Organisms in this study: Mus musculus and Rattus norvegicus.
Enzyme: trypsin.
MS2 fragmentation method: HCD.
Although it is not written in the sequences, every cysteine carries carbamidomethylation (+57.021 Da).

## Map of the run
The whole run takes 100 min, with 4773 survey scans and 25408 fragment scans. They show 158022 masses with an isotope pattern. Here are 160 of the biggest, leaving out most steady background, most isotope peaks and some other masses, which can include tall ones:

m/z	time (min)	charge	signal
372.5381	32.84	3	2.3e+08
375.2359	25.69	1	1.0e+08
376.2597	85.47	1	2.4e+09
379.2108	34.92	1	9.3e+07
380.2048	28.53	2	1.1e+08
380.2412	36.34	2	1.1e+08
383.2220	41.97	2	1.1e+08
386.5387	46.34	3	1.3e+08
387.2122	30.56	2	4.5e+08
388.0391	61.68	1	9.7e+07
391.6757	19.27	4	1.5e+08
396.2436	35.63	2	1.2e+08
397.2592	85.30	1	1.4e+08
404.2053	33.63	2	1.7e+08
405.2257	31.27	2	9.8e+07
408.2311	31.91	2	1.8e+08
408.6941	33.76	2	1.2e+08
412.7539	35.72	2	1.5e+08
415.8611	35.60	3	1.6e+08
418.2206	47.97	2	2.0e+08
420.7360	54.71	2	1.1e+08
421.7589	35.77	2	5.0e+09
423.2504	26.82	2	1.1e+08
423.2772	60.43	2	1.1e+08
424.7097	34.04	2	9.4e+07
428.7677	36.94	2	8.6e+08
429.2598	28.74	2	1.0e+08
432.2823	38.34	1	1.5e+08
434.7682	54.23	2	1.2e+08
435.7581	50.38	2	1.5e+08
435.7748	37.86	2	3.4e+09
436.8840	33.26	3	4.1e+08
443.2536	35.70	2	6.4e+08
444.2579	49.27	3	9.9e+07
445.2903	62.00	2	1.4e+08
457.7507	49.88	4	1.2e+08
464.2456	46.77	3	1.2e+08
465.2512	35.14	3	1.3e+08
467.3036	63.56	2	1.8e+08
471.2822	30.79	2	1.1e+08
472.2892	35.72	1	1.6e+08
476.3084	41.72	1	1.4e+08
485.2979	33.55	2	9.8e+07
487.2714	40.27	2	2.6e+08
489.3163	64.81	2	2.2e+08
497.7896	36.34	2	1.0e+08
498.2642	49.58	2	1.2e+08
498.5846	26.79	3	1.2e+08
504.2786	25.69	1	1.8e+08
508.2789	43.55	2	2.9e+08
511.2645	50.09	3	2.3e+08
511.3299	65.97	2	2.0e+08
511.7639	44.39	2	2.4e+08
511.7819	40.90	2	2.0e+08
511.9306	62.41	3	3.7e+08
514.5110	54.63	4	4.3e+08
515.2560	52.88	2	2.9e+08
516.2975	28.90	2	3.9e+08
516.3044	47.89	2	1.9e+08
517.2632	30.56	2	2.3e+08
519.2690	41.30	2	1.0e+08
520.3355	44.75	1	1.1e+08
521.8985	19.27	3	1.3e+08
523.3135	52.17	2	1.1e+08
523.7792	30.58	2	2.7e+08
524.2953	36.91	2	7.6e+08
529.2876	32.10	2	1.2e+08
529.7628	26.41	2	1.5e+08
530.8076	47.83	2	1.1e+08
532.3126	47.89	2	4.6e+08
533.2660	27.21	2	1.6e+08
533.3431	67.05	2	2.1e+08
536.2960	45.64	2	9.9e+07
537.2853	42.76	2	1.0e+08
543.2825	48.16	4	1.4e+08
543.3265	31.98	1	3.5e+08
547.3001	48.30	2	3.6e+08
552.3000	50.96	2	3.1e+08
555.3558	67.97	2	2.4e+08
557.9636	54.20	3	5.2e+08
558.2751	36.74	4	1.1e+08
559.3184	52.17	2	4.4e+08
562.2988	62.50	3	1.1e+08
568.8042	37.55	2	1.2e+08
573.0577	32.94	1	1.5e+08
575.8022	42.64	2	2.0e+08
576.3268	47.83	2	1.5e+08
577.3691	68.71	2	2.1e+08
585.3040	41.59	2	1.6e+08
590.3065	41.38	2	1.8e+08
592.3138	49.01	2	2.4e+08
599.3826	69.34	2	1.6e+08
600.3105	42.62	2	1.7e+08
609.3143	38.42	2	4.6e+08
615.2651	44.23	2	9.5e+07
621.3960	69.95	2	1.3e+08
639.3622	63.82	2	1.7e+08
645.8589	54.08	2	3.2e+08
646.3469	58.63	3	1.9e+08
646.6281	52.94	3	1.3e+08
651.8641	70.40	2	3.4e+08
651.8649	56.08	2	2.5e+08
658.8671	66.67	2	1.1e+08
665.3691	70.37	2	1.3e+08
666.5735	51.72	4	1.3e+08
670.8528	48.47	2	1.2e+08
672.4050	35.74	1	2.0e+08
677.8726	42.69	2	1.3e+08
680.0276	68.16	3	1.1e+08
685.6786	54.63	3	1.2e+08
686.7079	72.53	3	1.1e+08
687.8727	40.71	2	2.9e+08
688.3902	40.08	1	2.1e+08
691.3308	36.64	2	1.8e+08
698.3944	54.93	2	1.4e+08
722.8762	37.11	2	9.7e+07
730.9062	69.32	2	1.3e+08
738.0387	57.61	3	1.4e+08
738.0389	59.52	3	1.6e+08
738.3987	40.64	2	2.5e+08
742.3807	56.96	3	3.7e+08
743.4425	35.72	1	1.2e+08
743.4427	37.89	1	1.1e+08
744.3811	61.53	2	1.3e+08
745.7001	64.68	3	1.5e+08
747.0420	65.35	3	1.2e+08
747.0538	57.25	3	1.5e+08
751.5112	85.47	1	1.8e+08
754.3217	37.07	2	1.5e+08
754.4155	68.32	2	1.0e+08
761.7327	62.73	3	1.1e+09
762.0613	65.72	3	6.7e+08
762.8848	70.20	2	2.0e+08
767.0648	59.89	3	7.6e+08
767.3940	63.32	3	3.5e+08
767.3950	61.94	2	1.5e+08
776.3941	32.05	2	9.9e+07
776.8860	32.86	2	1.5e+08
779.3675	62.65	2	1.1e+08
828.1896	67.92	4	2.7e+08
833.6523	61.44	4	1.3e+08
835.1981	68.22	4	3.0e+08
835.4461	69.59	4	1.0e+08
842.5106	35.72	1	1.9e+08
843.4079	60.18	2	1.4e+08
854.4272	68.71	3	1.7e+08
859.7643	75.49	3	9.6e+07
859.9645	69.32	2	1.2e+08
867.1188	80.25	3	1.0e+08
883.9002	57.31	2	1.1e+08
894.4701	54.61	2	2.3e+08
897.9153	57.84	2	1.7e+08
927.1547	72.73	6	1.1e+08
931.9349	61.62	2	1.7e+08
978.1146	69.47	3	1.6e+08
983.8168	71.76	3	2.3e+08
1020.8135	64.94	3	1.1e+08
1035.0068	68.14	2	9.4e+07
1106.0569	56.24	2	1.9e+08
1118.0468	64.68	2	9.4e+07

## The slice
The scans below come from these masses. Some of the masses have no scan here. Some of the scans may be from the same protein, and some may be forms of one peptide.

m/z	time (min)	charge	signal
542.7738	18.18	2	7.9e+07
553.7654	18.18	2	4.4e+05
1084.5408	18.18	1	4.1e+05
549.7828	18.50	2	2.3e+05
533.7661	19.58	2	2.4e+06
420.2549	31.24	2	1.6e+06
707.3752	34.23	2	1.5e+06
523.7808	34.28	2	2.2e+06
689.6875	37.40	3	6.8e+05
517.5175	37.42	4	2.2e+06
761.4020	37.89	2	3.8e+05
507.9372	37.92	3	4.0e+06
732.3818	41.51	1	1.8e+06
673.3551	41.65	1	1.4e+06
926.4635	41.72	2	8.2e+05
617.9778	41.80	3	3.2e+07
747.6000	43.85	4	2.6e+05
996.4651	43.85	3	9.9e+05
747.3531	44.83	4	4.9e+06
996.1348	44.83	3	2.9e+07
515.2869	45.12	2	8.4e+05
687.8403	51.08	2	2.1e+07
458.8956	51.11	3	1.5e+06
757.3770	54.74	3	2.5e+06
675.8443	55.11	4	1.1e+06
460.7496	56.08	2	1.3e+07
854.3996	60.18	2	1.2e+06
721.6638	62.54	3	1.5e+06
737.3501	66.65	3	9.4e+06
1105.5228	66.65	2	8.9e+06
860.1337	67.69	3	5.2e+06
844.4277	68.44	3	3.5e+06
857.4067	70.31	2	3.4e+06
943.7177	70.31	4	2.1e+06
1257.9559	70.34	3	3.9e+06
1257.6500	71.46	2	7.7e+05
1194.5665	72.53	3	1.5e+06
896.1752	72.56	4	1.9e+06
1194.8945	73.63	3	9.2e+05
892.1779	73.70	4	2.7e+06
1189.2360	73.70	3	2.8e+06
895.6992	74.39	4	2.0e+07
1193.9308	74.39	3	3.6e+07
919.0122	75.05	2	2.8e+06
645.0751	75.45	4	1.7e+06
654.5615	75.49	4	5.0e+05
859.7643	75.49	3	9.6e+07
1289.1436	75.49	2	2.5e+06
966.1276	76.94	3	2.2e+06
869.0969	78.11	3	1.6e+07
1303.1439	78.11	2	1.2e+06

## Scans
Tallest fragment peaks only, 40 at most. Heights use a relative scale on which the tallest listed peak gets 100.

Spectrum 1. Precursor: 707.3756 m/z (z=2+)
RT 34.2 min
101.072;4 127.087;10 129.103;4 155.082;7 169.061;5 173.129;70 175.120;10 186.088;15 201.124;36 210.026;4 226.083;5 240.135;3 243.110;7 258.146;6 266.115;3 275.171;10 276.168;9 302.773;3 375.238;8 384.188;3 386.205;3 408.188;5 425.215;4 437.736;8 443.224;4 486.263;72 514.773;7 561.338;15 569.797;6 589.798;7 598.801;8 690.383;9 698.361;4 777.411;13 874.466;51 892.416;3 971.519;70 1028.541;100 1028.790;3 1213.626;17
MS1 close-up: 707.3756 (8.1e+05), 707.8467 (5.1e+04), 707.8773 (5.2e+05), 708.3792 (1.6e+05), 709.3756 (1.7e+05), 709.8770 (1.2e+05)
Ions assigned: 101.072 = imm. Q; 127.087 = int(GP-CO); 155.082 = int(GP); 173.129 = a2; 175.120 = y1; 186.088 = int(GQ); 201.124 = b2; 240.135 = b3-H2O; 243.110 = int(GQG); 258.146 = b3; 276.168 = y2; 375.238 = y3; 386.205 = b4; 425.215 = b5-H2O; 437.736 = y8²⁺; 443.224 = b5; 486.263 = y9²⁺; 514.773 = y10²⁺; 561.338 = y5; 569.797 = y11-H2O²⁺; 598.801 = y12-NH3²⁺; 690.383 = y6; 698.361 = p-H2O²⁺; 777.411 = y7; 874.466 = y8; 971.519 = y9; 1028.541 = y10; 1213.626 = y12
Peptide matches:
1) SIGQGPPSESVVTR (confidence 99%)

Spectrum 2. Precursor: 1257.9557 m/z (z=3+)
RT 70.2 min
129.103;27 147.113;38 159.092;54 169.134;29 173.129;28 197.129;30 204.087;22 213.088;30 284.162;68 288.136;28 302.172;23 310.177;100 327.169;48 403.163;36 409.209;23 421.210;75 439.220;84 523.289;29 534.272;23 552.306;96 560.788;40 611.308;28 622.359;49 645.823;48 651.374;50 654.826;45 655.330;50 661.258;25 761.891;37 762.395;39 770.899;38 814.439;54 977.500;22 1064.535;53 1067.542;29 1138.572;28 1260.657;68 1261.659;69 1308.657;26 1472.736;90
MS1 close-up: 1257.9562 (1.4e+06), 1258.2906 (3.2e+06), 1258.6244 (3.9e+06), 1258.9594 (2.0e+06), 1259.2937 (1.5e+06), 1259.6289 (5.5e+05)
Ions assigned: 129.103 = y1-H2O; 147.113 = y1; 159.092 = imm. W; 169.134 = int(PV-CO); 197.129 = int(PV); 213.088 = int(PD); 284.162 = int(PVS); 288.136 = int(TW); 302.172 = int(TSI); 310.177 = y2; 327.169 = b4; 403.163 = int(TWD); 409.209 = int(PDPV); 421.210 = y3-H2O; 439.220 = y3; 523.289 = b6; 552.306 = y4; 622.359 = b7; 651.374 = y5; 814.439 = y6; 977.500 = y7; 1064.535 = y8; 1067.542 = b11; 1138.572 = b12; 1260.657 = y10; 1261.659 = y10 13C; 1308.657 = b14-H2O; 1472.736 = y12
Peptide matches:
1) APGTPVVTENTATSITVTWDSGNPDPVSYYVIEYK (confidence 90%)

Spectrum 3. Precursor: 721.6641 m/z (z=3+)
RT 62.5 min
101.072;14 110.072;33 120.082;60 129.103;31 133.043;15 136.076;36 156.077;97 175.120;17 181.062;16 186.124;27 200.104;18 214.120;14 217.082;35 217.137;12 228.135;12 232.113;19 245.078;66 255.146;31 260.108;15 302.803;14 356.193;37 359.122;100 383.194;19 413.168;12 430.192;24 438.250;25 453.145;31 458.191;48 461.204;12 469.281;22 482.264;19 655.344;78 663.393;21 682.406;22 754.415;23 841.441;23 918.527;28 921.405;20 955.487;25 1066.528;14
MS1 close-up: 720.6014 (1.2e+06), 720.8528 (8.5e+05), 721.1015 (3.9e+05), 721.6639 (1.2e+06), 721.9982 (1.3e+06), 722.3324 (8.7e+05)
Ions assigned: 101.072 = imm. Q; 110.072 = imm. H; 133.043 = imm. C(cam); 136.076 = imm. Y; 156.077 = y1; 186.124 = int(NV-CO); 200.104 = int(AQ); 214.120 = int(NV); 217.082 = a2; 232.113 = int(CV-CO); 245.078 = b2; 255.146 = y2; 260.108 = int(CV); 356.193 = y3; 359.122 = b3; 430.192 = a4; 453.145 = int(YEC); 458.191 = b4; 469.281 = y4; 655.344 = y6; 754.415 = y7; 841.441 = y8; 955.487 = y9; 1066.528 = y10-NH3
Peptide matches:
1) DENVYECVAQNSVGEITVH (confidence 99%)

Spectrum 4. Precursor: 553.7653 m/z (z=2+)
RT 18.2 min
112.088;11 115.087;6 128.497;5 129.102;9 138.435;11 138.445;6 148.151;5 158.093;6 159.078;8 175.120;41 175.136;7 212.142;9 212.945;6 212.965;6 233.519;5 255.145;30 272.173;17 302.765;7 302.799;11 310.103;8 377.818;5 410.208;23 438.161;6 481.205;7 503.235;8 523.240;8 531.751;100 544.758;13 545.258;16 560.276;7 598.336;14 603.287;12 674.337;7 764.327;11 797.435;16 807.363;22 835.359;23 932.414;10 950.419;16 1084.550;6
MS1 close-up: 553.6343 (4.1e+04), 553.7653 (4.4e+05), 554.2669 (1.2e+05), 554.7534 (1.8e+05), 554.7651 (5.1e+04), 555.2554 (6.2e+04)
Ions assigned: 112.088 = imm. R-NH3; 158.093 = y1-NH3; 159.078 = b2; 175.120 = y1; 255.145 = y2-NH3; 272.173 = y2; 310.103 = b3; 438.161 = b4; 503.235 = y10²⁺; 544.758 = p-H2O²⁺; 545.258 = p-NH3²⁺; 598.336 = y6; 764.327 = b8; 797.435 = y8; 807.363 = a9; 835.359 = b9; 932.414 = b10
Peptide matches:
1) TGEQAPASAPR + a sodium ion in place of a proton (+21.982 Da) (site open) (confidence 90%)

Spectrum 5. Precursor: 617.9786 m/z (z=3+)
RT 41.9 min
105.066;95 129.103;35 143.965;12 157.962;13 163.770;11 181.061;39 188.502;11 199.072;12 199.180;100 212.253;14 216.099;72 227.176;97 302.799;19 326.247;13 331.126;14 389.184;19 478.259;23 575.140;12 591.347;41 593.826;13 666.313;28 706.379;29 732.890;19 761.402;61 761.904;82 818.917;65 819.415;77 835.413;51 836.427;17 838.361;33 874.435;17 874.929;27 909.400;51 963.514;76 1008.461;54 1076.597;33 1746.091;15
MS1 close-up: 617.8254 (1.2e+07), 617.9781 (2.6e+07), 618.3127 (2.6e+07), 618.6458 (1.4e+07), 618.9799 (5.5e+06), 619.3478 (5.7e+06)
Ions assigned: 199.072 = b2-NH3; 216.099 = b2; 331.126 = b3; 389.184 = int(PYQ); 478.259 = y4; 591.347 = y5; 593.826 = y10-H2O²⁺; 706.379 = y6; 732.890 = y12²⁺; 761.402 = y13²⁺; 761.904 = y13²⁺ 13C; 818.917 = y14²⁺; 819.415 = y14²⁺ 13C; 835.413 = y7; 874.435 = y15-NH3²⁺; 874.929 = y15-NH3²⁺ 13C; 963.514 = y8; 1076.597 = y9
Peptide matches:
1) SQDGPYQIKEDITTTR (confidence 99%)

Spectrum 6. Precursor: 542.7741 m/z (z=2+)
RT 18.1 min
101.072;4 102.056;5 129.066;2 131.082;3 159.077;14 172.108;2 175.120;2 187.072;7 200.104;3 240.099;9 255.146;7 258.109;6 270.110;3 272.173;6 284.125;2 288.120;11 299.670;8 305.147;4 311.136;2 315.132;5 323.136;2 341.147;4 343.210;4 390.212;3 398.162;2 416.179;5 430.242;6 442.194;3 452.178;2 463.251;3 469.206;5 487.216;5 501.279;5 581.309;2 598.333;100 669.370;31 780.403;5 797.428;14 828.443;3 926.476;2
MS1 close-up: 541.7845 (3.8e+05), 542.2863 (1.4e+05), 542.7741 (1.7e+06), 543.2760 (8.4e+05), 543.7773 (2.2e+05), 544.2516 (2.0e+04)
Compared with scan 4, this peptide measures about 21.98 Da lighter. The peaks in common include scan 4's b2, y1, y2, y6 and y8. Moved by the same mass: that scan's b3 to 288.120, b4 to 416.179.
Ions assigned: 101.072 = imm. Q; 102.056 = imm. E; 131.082 = a2; 159.077 = b2; 172.108 = int(QA-CO); 175.120 = y1; 187.072 = int(GE); 200.104 = int(QA); 240.099 = int(EQ-H2O); 255.146 = y2-NH3; 258.109 = int(EQ); 270.110 = b3-H2O; 272.173 = y2; 288.120 = b3; 299.670 = y6²⁺; 315.132 = int(GEQ); 343.210 = y3; 390.212 = y8-H2O²⁺; 416.179 = b4; 430.242 = y4; 469.206 = b5-H2O; 487.216 = b5; 501.279 = y5; 581.309 = y6-NH3; 598.333 = y6; 669.370 = y7; 780.403 = y8-NH3; 797.428 = y8; 926.476 = y9
Peptide matches:
1) TGEQAPASAPR (confidence 99%)

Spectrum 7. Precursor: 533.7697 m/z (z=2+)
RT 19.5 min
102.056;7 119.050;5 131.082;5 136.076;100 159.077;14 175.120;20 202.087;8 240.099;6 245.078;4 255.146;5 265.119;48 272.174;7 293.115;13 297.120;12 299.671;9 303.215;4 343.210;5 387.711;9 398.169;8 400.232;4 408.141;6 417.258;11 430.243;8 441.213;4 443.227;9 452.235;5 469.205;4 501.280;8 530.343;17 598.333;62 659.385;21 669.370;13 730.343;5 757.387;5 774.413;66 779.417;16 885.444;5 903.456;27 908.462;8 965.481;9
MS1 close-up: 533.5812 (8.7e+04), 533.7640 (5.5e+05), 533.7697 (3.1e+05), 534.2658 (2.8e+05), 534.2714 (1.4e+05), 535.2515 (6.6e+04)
Compared with scan 6, the neutral mass is about 18.01 Da lighter. Recurring here: that scan's y1, y2, y3, y4, y5, y6, y6²⁺ and y7. Shifted by that mass: scan 6's b4 to 398.169, b5 to 469.205, y9 to 908.462.
Ions assigned: 131.082 = a2; 159.077 = b2; 175.120 = y1; 255.146 = y2-NH3; 272.174 = y2; 297.120 = int(GE(-18.01)Q); 299.671 = y6²⁺; 343.210 = y3; 398.169 = b4; 430.243 = y4; 441.213 = a5; 469.205 = b5; 501.280 = y5; 598.333 = y6; 669.370 = y7; 779.417 = y8-H2O; 908.462 = y9; 965.481 = y10
Peptide matches:
1) TGE(-18.01)QAPASAPR (confidence 70%)
2) something unlisted (confidence 30%)

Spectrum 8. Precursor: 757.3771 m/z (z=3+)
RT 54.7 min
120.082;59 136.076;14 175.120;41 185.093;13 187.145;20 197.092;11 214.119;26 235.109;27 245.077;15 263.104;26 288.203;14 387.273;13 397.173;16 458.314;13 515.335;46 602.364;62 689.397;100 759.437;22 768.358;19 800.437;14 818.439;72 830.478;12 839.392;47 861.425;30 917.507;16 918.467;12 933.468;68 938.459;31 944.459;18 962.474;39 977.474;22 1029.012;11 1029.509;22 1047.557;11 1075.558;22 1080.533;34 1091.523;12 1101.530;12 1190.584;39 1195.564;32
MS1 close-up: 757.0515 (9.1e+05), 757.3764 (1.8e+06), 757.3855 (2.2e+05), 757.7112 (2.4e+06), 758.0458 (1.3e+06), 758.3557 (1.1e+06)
Ions assigned: 120.082 = imm. F; 175.120 = y1; 197.092 = b2-NH3; 214.119 = b2; 235.109 = int(DF-CO); 245.077 = int(DE); 263.104 = int(DF); 288.203 = y2; 387.273 = y3; 458.314 = y4; 515.335 = y5; 602.364 = y6; 689.397 = y7; 800.437 = y8-H2O; 818.439 = y8; 861.425 = b7; 933.468 = y9; 944.459 = b8-H2O; 962.474 = b8; 1029.012 = y18²⁺; 1029.509 = y18²⁺ 13C; 1047.557 = a9; 1075.558 = b9; 1080.533 = y10; 1190.584 = b10; 1195.564 = y11
Peptide matches:
1) VNSQRFETIDFDESSGAVLR (confidence 99%)

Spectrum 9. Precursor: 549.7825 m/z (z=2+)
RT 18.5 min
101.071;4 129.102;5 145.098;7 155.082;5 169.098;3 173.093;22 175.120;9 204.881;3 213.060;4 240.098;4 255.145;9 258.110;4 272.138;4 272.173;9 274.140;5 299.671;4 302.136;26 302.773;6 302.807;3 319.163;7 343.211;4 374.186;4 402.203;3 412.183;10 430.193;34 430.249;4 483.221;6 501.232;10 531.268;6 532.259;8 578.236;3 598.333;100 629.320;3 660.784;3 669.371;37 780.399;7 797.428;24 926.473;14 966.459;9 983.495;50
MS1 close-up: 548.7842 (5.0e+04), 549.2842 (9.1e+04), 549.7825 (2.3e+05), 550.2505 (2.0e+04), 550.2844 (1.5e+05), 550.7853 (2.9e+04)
Ions assigned: no assignments
Peptide matches: unidentified

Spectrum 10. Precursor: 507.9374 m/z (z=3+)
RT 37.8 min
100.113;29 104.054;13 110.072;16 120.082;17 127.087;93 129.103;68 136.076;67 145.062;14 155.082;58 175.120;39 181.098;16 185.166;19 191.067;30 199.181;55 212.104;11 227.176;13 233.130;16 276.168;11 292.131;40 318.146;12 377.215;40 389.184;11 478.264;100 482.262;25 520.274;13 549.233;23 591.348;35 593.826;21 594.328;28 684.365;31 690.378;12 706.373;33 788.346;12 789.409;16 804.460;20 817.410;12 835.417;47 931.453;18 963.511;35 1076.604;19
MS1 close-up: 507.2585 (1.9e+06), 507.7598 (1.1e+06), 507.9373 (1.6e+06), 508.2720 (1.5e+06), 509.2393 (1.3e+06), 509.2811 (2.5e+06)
Against scan 5, the neutral mass is about 330.12 Da lighter. The peaks in common include that scan's y4, y5, y6, y7, y8 and y9.
Ions assigned: 127.087 = a2; 136.076 = imm. Y; 155.082 = b2; 175.120 = y1; 276.168 = y2; 292.131 = int(YQ); 318.146 = b3; 377.215 = y3; 389.184 = int(PYQ); 478.264 = y4; 482.262 = y8²⁺; 591.348 = y5; 593.826 = y10-H2O²⁺; 594.328 = y10-NH3²⁺; 684.365 = y11²⁺; 706.373 = y6; 817.410 = y7-H2O; 835.417 = y7; 931.453 = b8; 963.511 = y8; 1076.604 = y9
Peptide matches:
1) GPYQIKEDITTTR (confidence 99%)

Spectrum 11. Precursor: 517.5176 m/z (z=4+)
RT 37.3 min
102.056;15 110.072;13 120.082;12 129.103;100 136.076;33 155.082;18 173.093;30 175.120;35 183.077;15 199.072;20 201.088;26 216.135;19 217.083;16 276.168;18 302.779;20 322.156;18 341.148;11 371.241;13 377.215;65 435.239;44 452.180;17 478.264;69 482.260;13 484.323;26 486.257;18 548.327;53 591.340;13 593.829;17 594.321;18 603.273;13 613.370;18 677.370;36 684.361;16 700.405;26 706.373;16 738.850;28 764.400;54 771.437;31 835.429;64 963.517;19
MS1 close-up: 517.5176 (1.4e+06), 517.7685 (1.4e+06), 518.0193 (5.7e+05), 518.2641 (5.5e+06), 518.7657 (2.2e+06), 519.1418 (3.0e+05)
Against scan 5, the neutral mass is about 215.13 Da heavier. Recurring here: scan 5's y4, y5, y6, y7 and y8.
Ions assigned: 102.056 = imm. E; 136.076 = imm. Y; 155.082 = int(GP); 175.120 = y1; 216.135 = b2; 276.168 = y2; 377.215 = y3; 478.264 = y4; 482.260 = y8²⁺; 486.257 = int(IKED); 591.340 = y5; 593.829 = y10-H2O²⁺; 594.321 = y10-NH3²⁺; 603.273 = b6; 684.361 = y11²⁺; 706.373 = y6; 738.850 = b13²⁺; 835.429 = y7; 963.517 = y8
Peptide matches:
1) SKSQDGPYQIKEDITTTR (confidence 99%)
Probable second peptide in the scan: EAASELLM(+15.99)R/2 at m/z 518.26, with 201.088 = b2; 322.156 = y2; 435.239 = y3; 548.327 = y4; 677.370 = y5; 764.400 = y6

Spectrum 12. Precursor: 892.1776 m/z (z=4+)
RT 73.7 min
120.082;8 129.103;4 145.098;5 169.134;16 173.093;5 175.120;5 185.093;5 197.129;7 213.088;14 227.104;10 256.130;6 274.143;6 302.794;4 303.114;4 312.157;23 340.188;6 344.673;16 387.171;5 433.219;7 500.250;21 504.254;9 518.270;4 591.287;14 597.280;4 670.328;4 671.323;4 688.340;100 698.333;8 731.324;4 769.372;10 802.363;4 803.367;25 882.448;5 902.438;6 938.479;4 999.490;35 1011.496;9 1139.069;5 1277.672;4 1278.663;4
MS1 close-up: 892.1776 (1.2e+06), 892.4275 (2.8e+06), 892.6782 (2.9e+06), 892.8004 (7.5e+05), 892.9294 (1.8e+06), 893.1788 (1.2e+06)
Ions assigned: 120.082 = imm. F; 145.098 = a2; 169.134 = int(PV-CO); 173.093 = b2; 175.120 = y1; 185.093 = int(PS); 197.129 = int(PV); 213.088 = int(PD); 227.104 = int(PE); 256.130 = b3-H2O; 274.143 = b3; 303.114 = int(CAA); 312.157 = int(PVD); 340.188 = int(PEI); 344.673 = y7²⁺; 387.171 = b4-H2O; 433.219 = y4; 500.250 = y10²⁺; 504.254 = y5; 518.270 = b5; 591.287 = y6; 670.328 = y7-H2O; 671.323 = y7-NH3; 688.340 = y7; 731.324 = b7-H2O; 802.363 = b8-H2O; 803.367 = y8; 902.438 = y9; 999.490 = y10
Peptide matches:
1) TATMLCAASGNPDPEITWFKDFLPVDPSASNGR (confidence 90%)
Probable second peptide in the scan: GTETHGLVQVTLLDTVELATYCVR/3 at m/z 892.47, with 597.280 = y4; 698.333 = y5; 769.372 = y6; 1011.496 = y8

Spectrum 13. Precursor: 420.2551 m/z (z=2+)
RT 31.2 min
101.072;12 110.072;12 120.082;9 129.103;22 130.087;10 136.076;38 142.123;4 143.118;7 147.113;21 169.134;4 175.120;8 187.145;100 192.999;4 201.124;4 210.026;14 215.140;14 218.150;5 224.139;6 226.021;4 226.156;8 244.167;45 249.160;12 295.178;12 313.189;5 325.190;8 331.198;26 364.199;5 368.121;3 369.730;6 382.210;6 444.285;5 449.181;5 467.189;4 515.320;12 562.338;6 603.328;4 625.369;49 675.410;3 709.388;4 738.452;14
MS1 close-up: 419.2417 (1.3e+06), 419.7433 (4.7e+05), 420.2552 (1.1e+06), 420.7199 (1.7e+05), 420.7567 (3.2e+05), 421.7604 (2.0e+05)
Ions assigned: no assignments
Peptide matches: unknown

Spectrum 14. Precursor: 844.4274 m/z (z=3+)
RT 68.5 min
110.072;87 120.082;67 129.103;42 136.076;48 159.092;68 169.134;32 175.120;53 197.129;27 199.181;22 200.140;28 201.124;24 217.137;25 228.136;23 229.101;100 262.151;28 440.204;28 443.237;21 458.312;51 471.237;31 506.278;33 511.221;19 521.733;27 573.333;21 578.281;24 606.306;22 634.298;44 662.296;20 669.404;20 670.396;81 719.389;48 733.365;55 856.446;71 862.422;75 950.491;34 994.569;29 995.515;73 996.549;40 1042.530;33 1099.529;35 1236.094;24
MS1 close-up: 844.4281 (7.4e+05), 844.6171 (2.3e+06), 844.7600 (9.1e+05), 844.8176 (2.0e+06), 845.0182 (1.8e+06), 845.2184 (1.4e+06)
Ions assigned: 159.092 = imm. W; 175.120 = y1; 217.137 = a2; 458.312 = y4; 573.333 = y5; 670.396 = y6
Peptide matches:
1) MLSATTM(+15.99)IVQWEEPVEPN(+0.98)GLIR (confidence 25%)
2) MLSATTMIVQWEEP(+15.99)VEPN(+0.98)GLIR (confidence 15%)
3) M(+15.99)LSATTMIVQWEEPVEPN(+0.98)GLIR (confidence 10%)
4) something unlisted (confidence 50%)
The doubt is over which residue is modified.

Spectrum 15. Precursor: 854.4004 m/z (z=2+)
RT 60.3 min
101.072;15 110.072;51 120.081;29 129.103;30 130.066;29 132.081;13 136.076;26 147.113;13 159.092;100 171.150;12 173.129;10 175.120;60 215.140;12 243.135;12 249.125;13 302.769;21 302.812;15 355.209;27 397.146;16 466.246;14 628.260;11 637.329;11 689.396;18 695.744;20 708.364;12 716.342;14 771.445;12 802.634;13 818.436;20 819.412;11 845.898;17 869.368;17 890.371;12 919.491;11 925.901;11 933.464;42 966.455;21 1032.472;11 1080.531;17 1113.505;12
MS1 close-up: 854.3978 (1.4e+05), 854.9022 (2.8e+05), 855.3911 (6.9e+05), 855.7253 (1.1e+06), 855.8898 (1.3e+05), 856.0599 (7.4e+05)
Ions assigned: 120.081 = imm. F; 175.120 = y1; 249.125 = a2; 628.260 = b5; 689.396 = y7; 716.342 = y13²⁺; 818.436 = y8; 845.898 = p-NH3²⁺; 890.371 = b7; 933.464 = y9; 1080.531 = y10
Peptide matches:
1) FETIDFDESSGAVLR plus a sodium ion in place of a proton (+21.982 Da), site not determined (confidence 40%)
2) something unlisted (confidence 60%)

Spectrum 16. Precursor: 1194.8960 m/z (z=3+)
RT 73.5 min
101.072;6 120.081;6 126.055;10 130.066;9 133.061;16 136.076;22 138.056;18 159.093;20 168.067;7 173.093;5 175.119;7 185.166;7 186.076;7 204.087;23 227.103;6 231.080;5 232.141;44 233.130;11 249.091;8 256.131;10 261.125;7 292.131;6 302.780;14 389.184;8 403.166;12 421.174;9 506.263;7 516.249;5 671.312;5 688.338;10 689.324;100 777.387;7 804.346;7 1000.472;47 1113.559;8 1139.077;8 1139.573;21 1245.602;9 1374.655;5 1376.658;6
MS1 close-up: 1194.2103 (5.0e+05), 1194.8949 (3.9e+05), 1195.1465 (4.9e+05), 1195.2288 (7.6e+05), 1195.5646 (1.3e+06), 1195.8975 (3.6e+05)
Ions assigned: 120.081 = imm. F; 159.093 = imm. W; 173.093 = b2; 175.119 = y1; 227.103 = int(PE); 231.080 = int(TM(+15.99)-H2O); 232.141 = y2; 249.091 = int(TM(+15.99)); 256.131 = b3-H2O; 403.166 = b4-H2O; 421.174 = b4; 516.249 = b5-H2O; 671.312 = y7-H2O; 688.338 = y13²⁺; 689.324 = y7; 804.346 = y8; 1000.472 = y10; 1113.559 = y11; 1139.077 = y20²⁺; 1139.573 = y20²⁺ 13C
Peptide matches:
1) TATM(+15.99)LCAASGNPDPEITWFKDFLPVDPSASN(+0.98)GR (confidence 90%)

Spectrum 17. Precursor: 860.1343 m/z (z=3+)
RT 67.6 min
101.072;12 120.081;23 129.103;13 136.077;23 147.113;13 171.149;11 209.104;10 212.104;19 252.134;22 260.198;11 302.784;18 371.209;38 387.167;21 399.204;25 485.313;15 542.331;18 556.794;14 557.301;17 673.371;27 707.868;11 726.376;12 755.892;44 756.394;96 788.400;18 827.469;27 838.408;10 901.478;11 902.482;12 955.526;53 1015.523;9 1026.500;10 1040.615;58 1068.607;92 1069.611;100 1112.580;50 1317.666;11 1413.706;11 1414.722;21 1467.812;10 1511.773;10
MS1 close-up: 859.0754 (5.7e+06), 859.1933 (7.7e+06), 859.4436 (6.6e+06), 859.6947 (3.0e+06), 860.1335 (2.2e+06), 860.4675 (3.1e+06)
Ions assigned: 101.072 = imm. Q; 120.081 = imm. F; 129.103 = y1-H2O; 147.113 = y1; 212.104 = int(PN); 252.134 = int(PPG); 260.198 = y2; 399.204 = int(PPGF); 485.313 = y4; 542.331 = y5; 556.794 = y10²⁺; 557.301 = y10²⁺ 13C; 673.371 = y6; 755.892 = y14²⁺; 788.400 = y7; 827.469 = b7; 901.478 = y8; 902.482 = y8 13C; 955.526 = b8; 1015.523 = y9; 1040.615 = a9; 1068.607 = b9; 1069.611 = b9 13C; 1112.580 = y10; 1413.706 = y13
Peptide matches:
1) LTVLREDQLPPGFPNIDMGPQLK (confidence 99%)

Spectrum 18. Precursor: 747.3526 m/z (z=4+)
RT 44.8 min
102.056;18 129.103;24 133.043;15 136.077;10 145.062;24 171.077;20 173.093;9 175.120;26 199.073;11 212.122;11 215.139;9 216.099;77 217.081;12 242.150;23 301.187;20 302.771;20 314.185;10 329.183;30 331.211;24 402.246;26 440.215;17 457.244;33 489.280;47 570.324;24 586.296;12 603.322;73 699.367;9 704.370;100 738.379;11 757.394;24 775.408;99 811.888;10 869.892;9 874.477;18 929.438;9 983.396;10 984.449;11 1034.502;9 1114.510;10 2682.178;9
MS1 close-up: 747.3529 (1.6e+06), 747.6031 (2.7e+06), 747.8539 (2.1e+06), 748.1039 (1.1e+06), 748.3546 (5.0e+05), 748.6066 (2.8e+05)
Ions assigned: 102.056 = imm. E; 133.043 = imm. C(cam); 136.077 = imm. Y; 145.062 = b2; 173.093 = int(AT); 175.120 = y1; 199.073 = int(ES-H2O); 216.099 = b3; 217.081 = int(ES); 242.150 = int(LQ); 301.187 = a4; 314.185 = y3-NH3; 329.183 = b4; 331.211 = y3; 402.246 = y4; 440.215 = b5-NH3; 457.244 = b5; 489.280 = y5; 570.324 = b6; 586.296 = y6-NH3; 603.322 = y6; 699.367 = b7; 704.370 = y7; 757.394 = y8-H2O; 775.408 = y8; 811.888 = y15-NH3²⁺; 874.477 = y9; 1034.502 = y10
Peptide matches:
1) SGALQIESSEETDQGKYECVATNSAGVR (confidence 99%)

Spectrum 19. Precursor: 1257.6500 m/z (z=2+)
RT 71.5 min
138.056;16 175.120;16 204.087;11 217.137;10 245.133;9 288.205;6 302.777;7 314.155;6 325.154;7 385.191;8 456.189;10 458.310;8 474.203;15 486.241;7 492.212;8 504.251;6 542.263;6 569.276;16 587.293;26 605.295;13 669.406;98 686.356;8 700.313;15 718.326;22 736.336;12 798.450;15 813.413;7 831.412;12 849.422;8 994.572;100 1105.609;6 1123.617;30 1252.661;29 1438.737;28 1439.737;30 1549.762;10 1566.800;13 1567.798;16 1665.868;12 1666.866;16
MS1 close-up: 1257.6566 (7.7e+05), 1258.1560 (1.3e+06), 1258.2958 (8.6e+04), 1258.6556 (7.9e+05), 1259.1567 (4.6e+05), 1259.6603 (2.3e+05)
Ions assigned: 175.120 = y1; 217.137 = a2; 245.133 = b2; 288.205 = y2; 314.155 = b3-H2O; 385.191 = b4-H2O; 458.310 = y4; 486.241 = b5-H2O; 504.251 = b5; 587.293 = b6-H2O; 605.295 = b6; 669.406 = y6; 718.326 = b7-H2O; 736.336 = b7; 798.450 = y7; 831.412 = b8-H2O; 849.422 = b8; 994.572 = y9; 1105.609 = y10-H2O; 1123.617 = y10; 1252.661 = y11; 1438.737 = y12; 1439.737 = y12 13C; 1549.762 = y13-NH3; 1566.800 = y13; 1567.798 = y13 13C; 1665.868 = y14; 1666.866 = y14 13C
Peptide matches:
1) MLSATTMIVQWEEPVEPNGLIR (confidence 99%)

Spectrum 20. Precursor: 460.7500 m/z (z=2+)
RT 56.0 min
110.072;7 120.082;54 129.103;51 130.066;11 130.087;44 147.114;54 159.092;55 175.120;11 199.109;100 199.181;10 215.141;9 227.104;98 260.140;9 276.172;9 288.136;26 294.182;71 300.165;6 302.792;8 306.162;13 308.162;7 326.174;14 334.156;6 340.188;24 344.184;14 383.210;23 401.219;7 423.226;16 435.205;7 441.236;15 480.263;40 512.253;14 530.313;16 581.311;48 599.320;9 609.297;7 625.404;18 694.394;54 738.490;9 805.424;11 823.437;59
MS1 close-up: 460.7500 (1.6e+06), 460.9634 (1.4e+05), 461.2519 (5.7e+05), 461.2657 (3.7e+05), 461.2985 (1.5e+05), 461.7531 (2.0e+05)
Ions assigned: 120.082 = imm. F; 129.103 = y1-H2O; 130.087 = y1-NH3; 147.114 = y1; 159.092 = imm. W; 199.109 = a2; 215.141 = int(IT); 227.104 = b2; 260.140 = int(TW-CO); 276.172 = y2-H2O; 288.136 = int(TW); 294.182 = y2; 306.162 = int(WF-CO); 326.174 = int(EIT-H2O); 334.156 = int(WF); 340.188 = b3; 344.184 = int(EIT); 383.210 = int(ITW-H2O); 401.219 = int(ITW); 423.226 = b4-H2O; 435.205 = int(TWF); 441.236 = b4; 480.263 = y3; 581.311 = y4; 694.394 = y5; 805.424 = y6-H2O; 823.437 = y6
Peptide matches:
1) PEITWFK (confidence 99%)

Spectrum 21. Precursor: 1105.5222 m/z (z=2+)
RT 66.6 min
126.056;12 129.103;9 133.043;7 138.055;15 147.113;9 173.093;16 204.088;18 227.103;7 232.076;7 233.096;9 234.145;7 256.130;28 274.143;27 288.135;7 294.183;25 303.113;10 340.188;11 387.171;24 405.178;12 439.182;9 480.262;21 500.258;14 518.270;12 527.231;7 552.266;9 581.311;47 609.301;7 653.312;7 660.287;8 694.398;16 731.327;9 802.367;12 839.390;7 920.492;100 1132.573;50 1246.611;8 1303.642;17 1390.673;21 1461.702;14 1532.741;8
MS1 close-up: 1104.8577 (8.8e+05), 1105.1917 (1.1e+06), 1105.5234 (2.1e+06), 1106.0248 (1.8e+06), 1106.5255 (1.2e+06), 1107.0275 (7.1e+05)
Compared with scan 20, this peptide measures about 1289.54 Da heavier. The peaks in common include scan 20's y1, y2, y3, y4 and y5.
Ions assigned: 129.103 = y1-H2O; 133.043 = imm. C(cam); 147.113 = y1; 173.093 = b2; 227.103 = int(PE); 232.076 = int(CA); 233.096 = int(TM); 256.130 = b3-H2O; 274.143 = b3; 288.135 = int(TW); 294.183 = y2; 303.113 = int(CAA); 340.188 = int(PEI); 387.171 = b4-H2O; 405.178 = b4; 439.182 = int(PDPE); 480.262 = y3; 500.258 = b5-H2O; 518.270 = b5; 552.266 = int(PDPEI); 581.311 = y4; 660.287 = b6-H2O; 694.398 = y5; 731.327 = b7-H2O; 802.367 = b8-H2O; 920.492 = y7; 1132.573 = y9; 1246.611 = y10; 1303.642 = y11; 1390.673 = y12; 1461.702 = y13; 1532.741 = y14
Peptide matches:
1) TATMLCAASGNPDPEITWFK (confidence 99%)

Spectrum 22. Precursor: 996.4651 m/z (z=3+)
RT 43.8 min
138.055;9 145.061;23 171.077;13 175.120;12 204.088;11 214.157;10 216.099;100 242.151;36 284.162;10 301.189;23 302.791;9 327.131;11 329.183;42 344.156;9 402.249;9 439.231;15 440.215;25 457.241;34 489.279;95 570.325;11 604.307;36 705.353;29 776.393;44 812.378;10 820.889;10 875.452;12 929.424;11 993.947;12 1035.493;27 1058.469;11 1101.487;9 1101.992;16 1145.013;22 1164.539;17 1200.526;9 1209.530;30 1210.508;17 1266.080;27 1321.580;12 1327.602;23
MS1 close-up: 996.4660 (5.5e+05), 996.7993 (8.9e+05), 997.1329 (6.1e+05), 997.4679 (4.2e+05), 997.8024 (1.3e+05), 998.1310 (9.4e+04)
Relative to scan 18, this peptide measures about 0.99 Da heavier. The peaks in common include that scan's b2, b3, b4, b5, b6, y1, y4 and y5. Shifted by that mass: that scan's y6 to 604.307, y7 to 705.353, y8 to 776.393, y9 to 875.452, y10 to 1035.493.
Ions assigned: 145.061 = b2; 175.120 = y1; 214.157 = int(LQ-CO); 216.099 = b3; 242.151 = int(LQ); 301.189 = a4; 329.183 = b4; 402.249 = y4; 439.231 = b5-H2O; 440.215 = b5-NH3; 457.241 = b5; 489.279 = y5; 570.325 = b6; 604.307 = y6; 705.353 = y7; 776.393 = y8; 812.378 = y15-NH3²⁺; 820.889 = y15²⁺; 875.452 = y9; 1035.493 = y10; 1101.487 = y20²⁺; 1101.992 = y20²⁺ 13C; 1145.013 = y21²⁺; 1164.539 = y11; 1200.526 = y22-H2O²⁺; 1209.530 = y22²⁺; 1266.080 = y23²⁺; 1321.580 = y24-NH3²⁺; 1327.602 = y12
Peptide matches:
1) SGALQIESSEETDQGKYECVATN(+0.98)SAGVR (confidence 99%)

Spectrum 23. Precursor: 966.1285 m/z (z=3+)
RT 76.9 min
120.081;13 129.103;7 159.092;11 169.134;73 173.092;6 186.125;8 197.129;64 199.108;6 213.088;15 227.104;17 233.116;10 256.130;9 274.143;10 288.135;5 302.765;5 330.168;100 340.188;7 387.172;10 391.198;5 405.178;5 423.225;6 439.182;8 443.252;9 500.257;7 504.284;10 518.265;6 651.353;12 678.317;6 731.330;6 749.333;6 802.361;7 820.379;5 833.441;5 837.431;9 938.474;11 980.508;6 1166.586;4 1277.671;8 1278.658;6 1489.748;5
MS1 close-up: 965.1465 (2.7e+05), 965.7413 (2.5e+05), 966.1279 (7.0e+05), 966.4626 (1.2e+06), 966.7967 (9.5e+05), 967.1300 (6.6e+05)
Relative to scan 12, the neutral mass is about 669.32 Da lighter. The peaks in common include scan 12's b2, b3 and b5. Moved by the same mass: that scan's y9 to 233.116 (y2 here), y10 to 330.168 (y3 here).
Ions assigned: 120.081 = imm. F; 159.092 = imm. W; 169.134 = int(PV-CO); 173.092 = b2; 197.129 = int(PV); 199.108 = int(PE-CO); 213.088 = int(PD); 227.104 = int(PE); 233.116 = y2; 256.130 = b3-H2O; 274.143 = b3; 288.135 = int(TW); 330.168 = y3; 340.188 = int(PEI); 387.172 = b4-H2O; 391.198 = int(FKD); 405.178 = b4; 439.182 = int(PDPE); 443.252 = y4; 500.257 = b5-H2O; 504.284 = int(KDFL); 518.265 = b5; 731.330 = b7-H2O; 749.333 = b7; 802.361 = b8-H2O; 820.379 = b8; 833.441 = y7; 980.508 = y8; 1166.586 = y9
Peptide matches:
1) TATMLCAASGNPDPEITWFKDFLPVD (confidence 90%)

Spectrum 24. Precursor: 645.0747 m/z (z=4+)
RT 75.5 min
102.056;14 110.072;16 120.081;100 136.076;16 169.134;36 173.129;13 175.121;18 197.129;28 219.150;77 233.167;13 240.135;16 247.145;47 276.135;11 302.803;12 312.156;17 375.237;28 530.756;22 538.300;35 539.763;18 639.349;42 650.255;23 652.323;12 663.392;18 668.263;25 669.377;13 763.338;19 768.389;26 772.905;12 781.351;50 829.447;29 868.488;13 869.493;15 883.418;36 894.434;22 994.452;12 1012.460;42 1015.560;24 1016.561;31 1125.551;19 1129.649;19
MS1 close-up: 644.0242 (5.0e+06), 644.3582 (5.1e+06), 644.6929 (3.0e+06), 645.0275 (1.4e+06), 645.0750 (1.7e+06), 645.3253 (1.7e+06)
Ions assigned: 102.056 = imm. E; 110.072 = imm. H; 136.076 = imm. Y; 175.121 = y1; 375.237 = y3; 538.300 = y4; 539.763 = b10-H2O²⁺; 639.349 = y5; 650.255 = b6-H2O; 668.263 = b6; 763.338 = b7-H2O; 768.389 = y6; 781.351 = b7; 883.418 = y7; 894.434 = b8; 994.452 = y8-H2O; 1012.460 = y8; 1125.551 = y9
Peptide matches:
1) HNVDDSLLTTVGSLLEDETYTVR (confidence 99%)

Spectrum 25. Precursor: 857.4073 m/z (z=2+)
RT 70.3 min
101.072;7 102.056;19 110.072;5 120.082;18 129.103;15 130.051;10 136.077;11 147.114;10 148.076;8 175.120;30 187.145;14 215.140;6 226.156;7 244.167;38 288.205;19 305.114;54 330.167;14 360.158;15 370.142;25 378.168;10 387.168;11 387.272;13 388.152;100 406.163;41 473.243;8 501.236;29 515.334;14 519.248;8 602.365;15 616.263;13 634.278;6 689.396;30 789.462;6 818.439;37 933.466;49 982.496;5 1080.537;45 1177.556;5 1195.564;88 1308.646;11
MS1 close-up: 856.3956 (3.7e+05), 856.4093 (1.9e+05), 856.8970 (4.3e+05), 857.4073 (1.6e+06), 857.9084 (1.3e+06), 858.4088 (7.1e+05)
Compared with scan 8, the neutral mass is about 556.31 Da lighter. Shared peaks include that scan's y3, y5, y6, y7, y8, y9, y10 and y11. Moved by the same mass: scan 8's b7 to 305.114 (b2 here), b8 to 406.163 (b3 here), b9 to 519.248 (b4 here), b10 to 634.278 (b5 here).
Ions assigned: 102.056 = imm. E; 120.082 = imm. F; 148.076 = a1; 175.120 = y1; 187.145 = int(TI-CO); 215.140 = int(TI); 288.205 = y2; 305.114 = b2; 330.167 = int(TID); 378.168 = a3; 387.272 = y3; 388.152 = b3-H2O; 406.163 = b3; 501.236 = b4-H2O; 515.334 = y5; 519.248 = b4; 602.365 = y6; 616.263 = b5-H2O; 634.278 = b5; 689.396 = y7; 818.439 = y8; 933.466 = y9; 1080.537 = y10; 1177.556 = y11-H2O; 1195.564 = y11; 1308.646 = y12
Peptide matches:
1) (+27.99)-FETIDFDESSGAVLR (confidence 85%)
2) something unlisted (confidence 15%)

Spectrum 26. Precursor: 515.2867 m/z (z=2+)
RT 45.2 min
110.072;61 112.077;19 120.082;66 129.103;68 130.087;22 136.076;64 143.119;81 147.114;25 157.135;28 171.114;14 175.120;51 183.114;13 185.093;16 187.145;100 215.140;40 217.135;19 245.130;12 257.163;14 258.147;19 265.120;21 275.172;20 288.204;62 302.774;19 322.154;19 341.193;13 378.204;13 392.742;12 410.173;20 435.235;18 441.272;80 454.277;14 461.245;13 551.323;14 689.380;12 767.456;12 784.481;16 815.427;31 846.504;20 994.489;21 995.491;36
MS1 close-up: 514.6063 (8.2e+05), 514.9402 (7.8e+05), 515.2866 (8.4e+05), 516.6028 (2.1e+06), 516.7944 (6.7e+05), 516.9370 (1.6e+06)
Ions assigned: 129.103 = y1-H2O; 130.087 = y1-NH3; 136.076 = imm. Y; 147.114 = y1; 187.145 = a2; 215.140 = b2; 257.163 = y2-H2O; 258.147 = y2-NH3; 275.172 = y2; 378.204 = b3; 461.245 = b4-H2O; 551.323 = y4; 815.427 = y6
Peptide matches:
1) TLYTYIQK (confidence 99%)

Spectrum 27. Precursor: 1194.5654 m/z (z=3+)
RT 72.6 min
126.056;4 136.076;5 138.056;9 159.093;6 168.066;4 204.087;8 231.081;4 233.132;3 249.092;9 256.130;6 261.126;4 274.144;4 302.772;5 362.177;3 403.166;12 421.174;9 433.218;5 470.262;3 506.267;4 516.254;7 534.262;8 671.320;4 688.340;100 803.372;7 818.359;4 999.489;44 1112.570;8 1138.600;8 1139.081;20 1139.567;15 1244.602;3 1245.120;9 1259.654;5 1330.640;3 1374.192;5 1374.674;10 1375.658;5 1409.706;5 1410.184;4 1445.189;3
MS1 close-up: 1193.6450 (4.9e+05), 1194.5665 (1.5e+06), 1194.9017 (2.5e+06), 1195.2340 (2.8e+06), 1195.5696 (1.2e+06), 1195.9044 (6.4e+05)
Relative to scan 16, this peptide measures about 0.99 Da lighter. Recurring here: scan 16's b4. Moved by the same mass, divided by the ion's charge: that scan's y7 to 688.340, y8 to 803.372, y10 to 999.489, y11 to 1112.570, y20²⁺ to 1138.600.
Ions assigned: 159.093 = imm. W; 231.081 = int(TM(+15.99)-H2O); 233.132 = int(M(+15.99)L-CO); 249.092 = int(TM(+15.99)); 256.130 = b3-H2O; 261.126 = int(M(+15.99)L); 274.144 = b3; 362.177 = int(TM(+15.99)L); 403.166 = b4-H2O; 421.174 = b4; 433.218 = y4; 470.262 = b5-CH4SO; 506.267 = a5; 516.254 = b5-H2O; 534.262 = b5; 671.320 = y7-NH3; 688.340 = y7; 803.372 = y8; 818.359 = b8-H2O; 999.489 = y10; 1112.570 = y11; 1138.600 = y20²⁺; 1244.602 = y22²⁺; 1259.654 = y12; 1374.674 = y13
Peptide matches:
1) TATM(+15.99)LCAASGNPDPEITWFKDFLPVDPSASNGR (confidence 90%)

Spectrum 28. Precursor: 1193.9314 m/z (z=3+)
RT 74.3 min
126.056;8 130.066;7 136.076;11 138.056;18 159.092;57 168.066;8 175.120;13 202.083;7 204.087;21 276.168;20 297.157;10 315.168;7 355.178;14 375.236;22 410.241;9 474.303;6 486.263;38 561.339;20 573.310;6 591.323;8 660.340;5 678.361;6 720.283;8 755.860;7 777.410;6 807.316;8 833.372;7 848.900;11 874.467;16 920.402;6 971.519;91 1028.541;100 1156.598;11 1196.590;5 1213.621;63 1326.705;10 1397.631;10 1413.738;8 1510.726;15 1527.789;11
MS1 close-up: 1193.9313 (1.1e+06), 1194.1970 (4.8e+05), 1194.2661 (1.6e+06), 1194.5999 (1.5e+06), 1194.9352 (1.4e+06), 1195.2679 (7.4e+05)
Compared with scan 1, the neutral mass is about 2166.04 Da heavier. Shared peaks include that scan's y3, y5, y7, y8, y9, y9²⁺, y10 and y12.
Ions assigned: 136.076 = imm. Y; 159.092 = imm. W; 175.120 = y1; 202.083 = int(NS); 276.168 = y2; 297.157 = int(NSI-H2O); 315.168 = int(NSI); 375.236 = y3; 474.303 = y4; 486.263 = y9²⁺; 561.339 = y5; 573.310 = b6-H2O; 660.340 = b7-H2O; 720.283 = int(PNSEYE); 777.410 = y7; 874.467 = y8; 971.519 = y9; 1028.541 = y10; 1156.598 = y11; 1196.590 = y12-NH3; 1213.621 = y12; 1326.705 = y13; 1397.631 = b13; 1413.738 = y14; 1527.789 = y15
Peptide matches:
1) YSIGGLSPNSEYEIWVSAVNSIGQGPPSESVVTR (confidence 99%)

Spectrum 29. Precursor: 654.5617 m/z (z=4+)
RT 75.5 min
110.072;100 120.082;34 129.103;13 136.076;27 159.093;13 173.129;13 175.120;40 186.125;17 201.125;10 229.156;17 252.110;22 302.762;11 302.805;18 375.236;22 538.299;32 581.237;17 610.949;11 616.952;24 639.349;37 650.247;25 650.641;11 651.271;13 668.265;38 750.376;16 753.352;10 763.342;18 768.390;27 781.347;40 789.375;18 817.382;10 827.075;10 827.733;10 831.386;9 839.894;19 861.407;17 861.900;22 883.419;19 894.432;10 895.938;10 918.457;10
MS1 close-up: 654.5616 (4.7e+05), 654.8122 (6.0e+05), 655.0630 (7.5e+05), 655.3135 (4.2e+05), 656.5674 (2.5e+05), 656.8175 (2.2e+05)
Compared with scan 24, this peptide measures about 37.95 Da heavier. The peaks in common include scan 24's b7, b8, y1, y3, y4, y5, y6 and y7.
Ions assigned: 110.072 = imm. H; 136.076 = imm. Y; 173.129 = int(SL-CO); 175.120 = y1; 201.125 = int(SL); 252.110 = b2; 375.236 = y3; 538.299 = y4; 581.237 = b5; 639.349 = y5; 650.247 = b6-H2O; 668.265 = b6; 750.376 = y6-H2O; 753.352 = a7; 763.342 = b7-H2O; 768.390 = y6; 781.347 = b7; 861.407 = y15²⁺; 883.419 = y7; 894.432 = b8
Peptide matches:
1) HNVDDSLLTTVGSLLEDETYTVR, carrying a calcium ion in place of two protons (+37.947 Da) at an undetermined site (confidence 90%)

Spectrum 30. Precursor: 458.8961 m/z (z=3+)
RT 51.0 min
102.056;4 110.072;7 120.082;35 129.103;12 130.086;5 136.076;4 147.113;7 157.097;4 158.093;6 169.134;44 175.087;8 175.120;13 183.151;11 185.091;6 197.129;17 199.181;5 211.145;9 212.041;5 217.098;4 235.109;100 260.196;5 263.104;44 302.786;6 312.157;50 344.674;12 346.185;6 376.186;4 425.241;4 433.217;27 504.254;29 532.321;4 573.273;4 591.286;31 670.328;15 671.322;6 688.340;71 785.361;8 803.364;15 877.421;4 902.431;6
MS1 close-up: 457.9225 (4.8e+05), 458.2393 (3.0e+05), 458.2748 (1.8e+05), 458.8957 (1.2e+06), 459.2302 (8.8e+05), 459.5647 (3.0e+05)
Relative to scan 12, the neutral mass is about 2191.01 Da lighter. Recurring here: scan 12's y1, y4, y5, y6, y7, y7²⁺, y8 and y9.
Ions assigned: 120.082 = imm. F; 157.097 = int(PS-CO); 158.093 = y1-NH3; 169.134 = int(PV-CO); 175.120 = y1; 183.151 = int(LP-CO); 185.091 = int(PS); 197.129 = int(PV); 211.145 = int(LP); 235.109 = a2; 263.104 = b2; 312.157 = int(PVD); 344.674 = y7²⁺; 346.185 = y3; 376.186 = b3; 425.241 = int(LPVD); 433.217 = y4; 504.254 = y5; 573.273 = y6-H2O; 591.286 = y6; 670.328 = y7-H2O; 688.340 = y7; 785.361 = y8-H2O; 803.364 = y8; 902.431 = y9
Peptide matches:
1) DFLPVDPSASNGR (confidence 98%)

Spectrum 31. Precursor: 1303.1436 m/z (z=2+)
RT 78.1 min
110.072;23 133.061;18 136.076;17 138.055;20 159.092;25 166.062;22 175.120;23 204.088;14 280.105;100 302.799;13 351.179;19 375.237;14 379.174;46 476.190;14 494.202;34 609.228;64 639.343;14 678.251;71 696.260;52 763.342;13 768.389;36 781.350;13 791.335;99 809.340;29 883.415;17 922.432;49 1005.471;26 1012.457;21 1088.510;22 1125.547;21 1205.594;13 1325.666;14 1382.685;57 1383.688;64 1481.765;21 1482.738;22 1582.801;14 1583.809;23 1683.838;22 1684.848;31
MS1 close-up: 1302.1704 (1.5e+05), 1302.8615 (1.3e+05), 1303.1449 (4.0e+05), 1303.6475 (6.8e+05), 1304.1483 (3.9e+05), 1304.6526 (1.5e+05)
Relative to scan 24, this peptide measures about 28.00 Da heavier. Shared peaks include that scan's y1, y3, y5, y6, y7, y8 and y9. Moved by the same mass: scan 24's b6 to 696.260, b7 to 809.340, b8 to 922.432.
Ions assigned: 110.072 = imm. H; 136.076 = imm. Y; 166.062 = b1; 175.120 = y1; 280.105 = b2; 351.179 = a3; 375.237 = y3; 379.174 = b3; 476.190 = b4-H2O; 494.202 = b4; 609.228 = b5; 639.343 = y5; 678.251 = b6-H2O; 696.260 = b6; 768.389 = y6; 781.350 = a7; 791.335 = b7-H2O; 809.340 = b7; 883.415 = y7; 922.432 = b8; 1005.471 = b9-H2O; 1012.457 = y8; 1125.547 = y9; 1205.594 = b11-H2O; 1325.666 = y11; 1382.685 = y12; 1383.688 = y12 13C; 1481.765 = y13; 1582.801 = y14; 1583.809 = y14 13C; 1683.838 = y15; 1684.848 = y15 13C
Peptide matches:
1) (+27.99)-HNVDDSLLTTVGSLLEDETYTVR (confidence 90%)

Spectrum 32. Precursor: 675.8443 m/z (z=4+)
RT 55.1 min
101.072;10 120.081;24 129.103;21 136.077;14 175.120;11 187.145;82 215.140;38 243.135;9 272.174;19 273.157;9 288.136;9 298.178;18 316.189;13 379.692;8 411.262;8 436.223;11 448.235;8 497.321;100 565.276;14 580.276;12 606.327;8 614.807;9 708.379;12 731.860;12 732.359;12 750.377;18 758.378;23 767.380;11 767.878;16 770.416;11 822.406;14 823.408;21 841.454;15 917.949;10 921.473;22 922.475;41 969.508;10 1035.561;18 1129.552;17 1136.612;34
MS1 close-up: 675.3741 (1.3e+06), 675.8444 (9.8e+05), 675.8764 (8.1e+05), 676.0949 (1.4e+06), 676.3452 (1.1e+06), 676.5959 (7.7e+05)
Ions assigned: 101.072 = imm. Q; 120.081 = imm. F; 175.120 = y1; 272.174 = y2; 497.321 = y4; 565.276 = y10²⁺; 580.276 = b5-H2O; 614.807 = y11²⁺; 731.860 = y13²⁺; 732.359 = y13²⁺ 13C; 750.377 = b7-H2O; 758.378 = y14-H2O²⁺; 767.380 = y14²⁺; 767.878 = y14²⁺ 13C; 770.416 = y7; 841.454 = y8; 969.508 = y9; 1129.552 = y10
Peptide matches:
1) EPKDQIGVSGGVASFVCQATGDPKPR (confidence 90%)
Probable second peptide in the scan: TLTIVDTGIGMTK/2 at m/z 675.37, with 215.140 = b2; 316.189 = b3; 436.223 = y4; 606.327 = y6; 822.406 = y8; 921.473 = y9

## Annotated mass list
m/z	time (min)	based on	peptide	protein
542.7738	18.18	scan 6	TGEQAPASAPR	Ptprs
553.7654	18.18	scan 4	TGEQAPASAPR with a sodium ion in place of a proton (+21.982 Da) (unlocalised)	Ptprs
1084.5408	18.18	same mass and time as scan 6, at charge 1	TGEQAPASAPR	Ptprs
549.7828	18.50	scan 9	not assigned	-
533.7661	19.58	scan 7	TGE(-18.01)QAPASAPR (uncertain)	Ptprs, if the peptide is right
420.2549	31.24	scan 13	not assigned	-
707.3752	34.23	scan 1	SIGQGPPSESVVTR	Ptprs
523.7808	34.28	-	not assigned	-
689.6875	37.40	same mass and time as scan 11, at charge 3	SKSQDGPYQIKEDITTTR	Ptprs
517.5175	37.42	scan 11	SKSQDGPYQIKEDITTTR	Ptprs
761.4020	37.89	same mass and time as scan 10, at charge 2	GPYQIKEDITTTR	Ptprs
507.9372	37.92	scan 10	GPYQIKEDITTTR	Ptprs
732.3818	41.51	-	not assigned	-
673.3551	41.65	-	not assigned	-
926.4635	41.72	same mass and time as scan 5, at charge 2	SQDGPYQIKEDITTTR	Ptprs
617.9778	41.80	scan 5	SQDGPYQIKEDITTTR	Ptprs
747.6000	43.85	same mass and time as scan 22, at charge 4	SGALQIESSEETDQGKYECVATN(+0.98)SAGVR	Ptprs
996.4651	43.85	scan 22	SGALQIESSEETDQGKYECVATN(+0.98)SAGVR	Ptprs
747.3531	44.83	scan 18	SGALQIESSEETDQGKYECVATNSAGVR	Ptprs
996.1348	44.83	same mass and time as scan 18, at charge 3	SGALQIESSEETDQGKYECVATNSAGVR	Ptprs
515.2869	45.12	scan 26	TLYTYIQK	a variant or close relative of Ptprs
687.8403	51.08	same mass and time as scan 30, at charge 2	DFLPVDPSASNGR	Ptprs
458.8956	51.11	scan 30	DFLPVDPSASNGR	Ptprs
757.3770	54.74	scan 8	VNSQRFETIDFDESSGAVLR	Ptprs
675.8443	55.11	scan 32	EPKDQIGVSGGVASFVCQATGDPKPR	Ptprs
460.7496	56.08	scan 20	PEITWFK	Ptprs (or a close relative)
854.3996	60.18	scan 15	FETIDFDESSGAVLR and a sodium ion in place of a proton (+21.982 Da), position not fixed by the fragments (only a guess)	Ptprs, if the peptide is right
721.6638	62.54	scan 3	DENVYECVAQNSVGEITVH	Ptprs
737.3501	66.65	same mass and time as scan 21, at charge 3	TATMLCAASGNPDPEITWFK	Ptprs (or a close relative)
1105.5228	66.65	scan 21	TATMLCAASGNPDPEITWFK	Ptprs (or a close relative)
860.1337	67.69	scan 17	LTVLREDQLPPGFPNIDMGPQLK	Ptprs
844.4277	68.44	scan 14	MLSATTM(+15.99)IVQWEEPVEPN(+0.98)GLIR (only a guess)	Ptprs, if the peptide is right
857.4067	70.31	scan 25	(+27.99)-FETIDFDESSGAVLR	Ptprs
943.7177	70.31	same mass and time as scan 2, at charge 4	APGTPVVTENTATSITVTWDSGNPDPVSYYVIEYK	Ptprs
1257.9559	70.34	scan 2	APGTPVVTENTATSITVTWDSGNPDPVSYYVIEYK	Ptprs
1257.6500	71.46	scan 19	MLSATTMIVQWEEPVEPNGLIR	Ptprs
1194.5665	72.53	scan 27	TATM(+15.99)LCAASGNPDPEITWFKDFLPVDPSASNGR	Ptprs
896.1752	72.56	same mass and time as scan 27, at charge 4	TATM(+15.99)LCAASGNPDPEITWFKDFLPVDPSASNGR	Ptprs
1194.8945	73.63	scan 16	TATM(+15.99)LCAASGNPDPEITWFKDFLPVDPSASN(+0.98)GR	Ptprs
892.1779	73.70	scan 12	TATMLCAASGNPDPEITWFKDFLPVDPSASNGR	Ptprs
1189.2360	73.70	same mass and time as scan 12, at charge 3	TATMLCAASGNPDPEITWFKDFLPVDPSASNGR	Ptprs
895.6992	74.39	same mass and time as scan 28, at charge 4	YSIGGLSPNSEYEIWVSAVNSIGQGPPSESVVTR	Ptprs
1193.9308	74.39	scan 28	YSIGGLSPNSEYEIWVSAVNSIGQGPPSESVVTR	Ptprs
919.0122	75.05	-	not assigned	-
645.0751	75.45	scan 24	HNVDDSLLTTVGSLLEDETYTVR	Ptprs
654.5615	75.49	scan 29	HNVDDSLLTTVGSLLEDETYTVR and a calcium ion in place of two protons (+37.947 Da), position not fixed by the fragments	Ptprs
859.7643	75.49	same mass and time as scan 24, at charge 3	HNVDDSLLTTVGSLLEDETYTVR	Ptprs
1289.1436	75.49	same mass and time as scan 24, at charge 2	HNVDDSLLTTVGSLLEDETYTVR	Ptprs
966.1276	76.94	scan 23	TATMLCAASGNPDPEITWFKDFLPVD	Ptprs (or a close relative)
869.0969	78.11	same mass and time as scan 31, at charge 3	(+27.99)-HNVDDSLLTTVGSLLEDETYTVR	Ptprs
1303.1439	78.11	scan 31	(+27.99)-HNVDDSLLTTVGSLLEDETYTVR	Ptprs

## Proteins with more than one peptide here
- Scans 1, 2, 3, 4, 5, 6, 8, 10, 11, 12, 16, 17, 18, 19, 20, 21, 22, 23, 24, 25, 26, 27, 28, 29, 30, 31 and 32: 21 peptides of Receptor-type tyrosine-protein phosphatase S (Ptprs, Q64605, Rattus norvegicus) or of its close relatives. Scans 7, 14 and 15 may belong here too.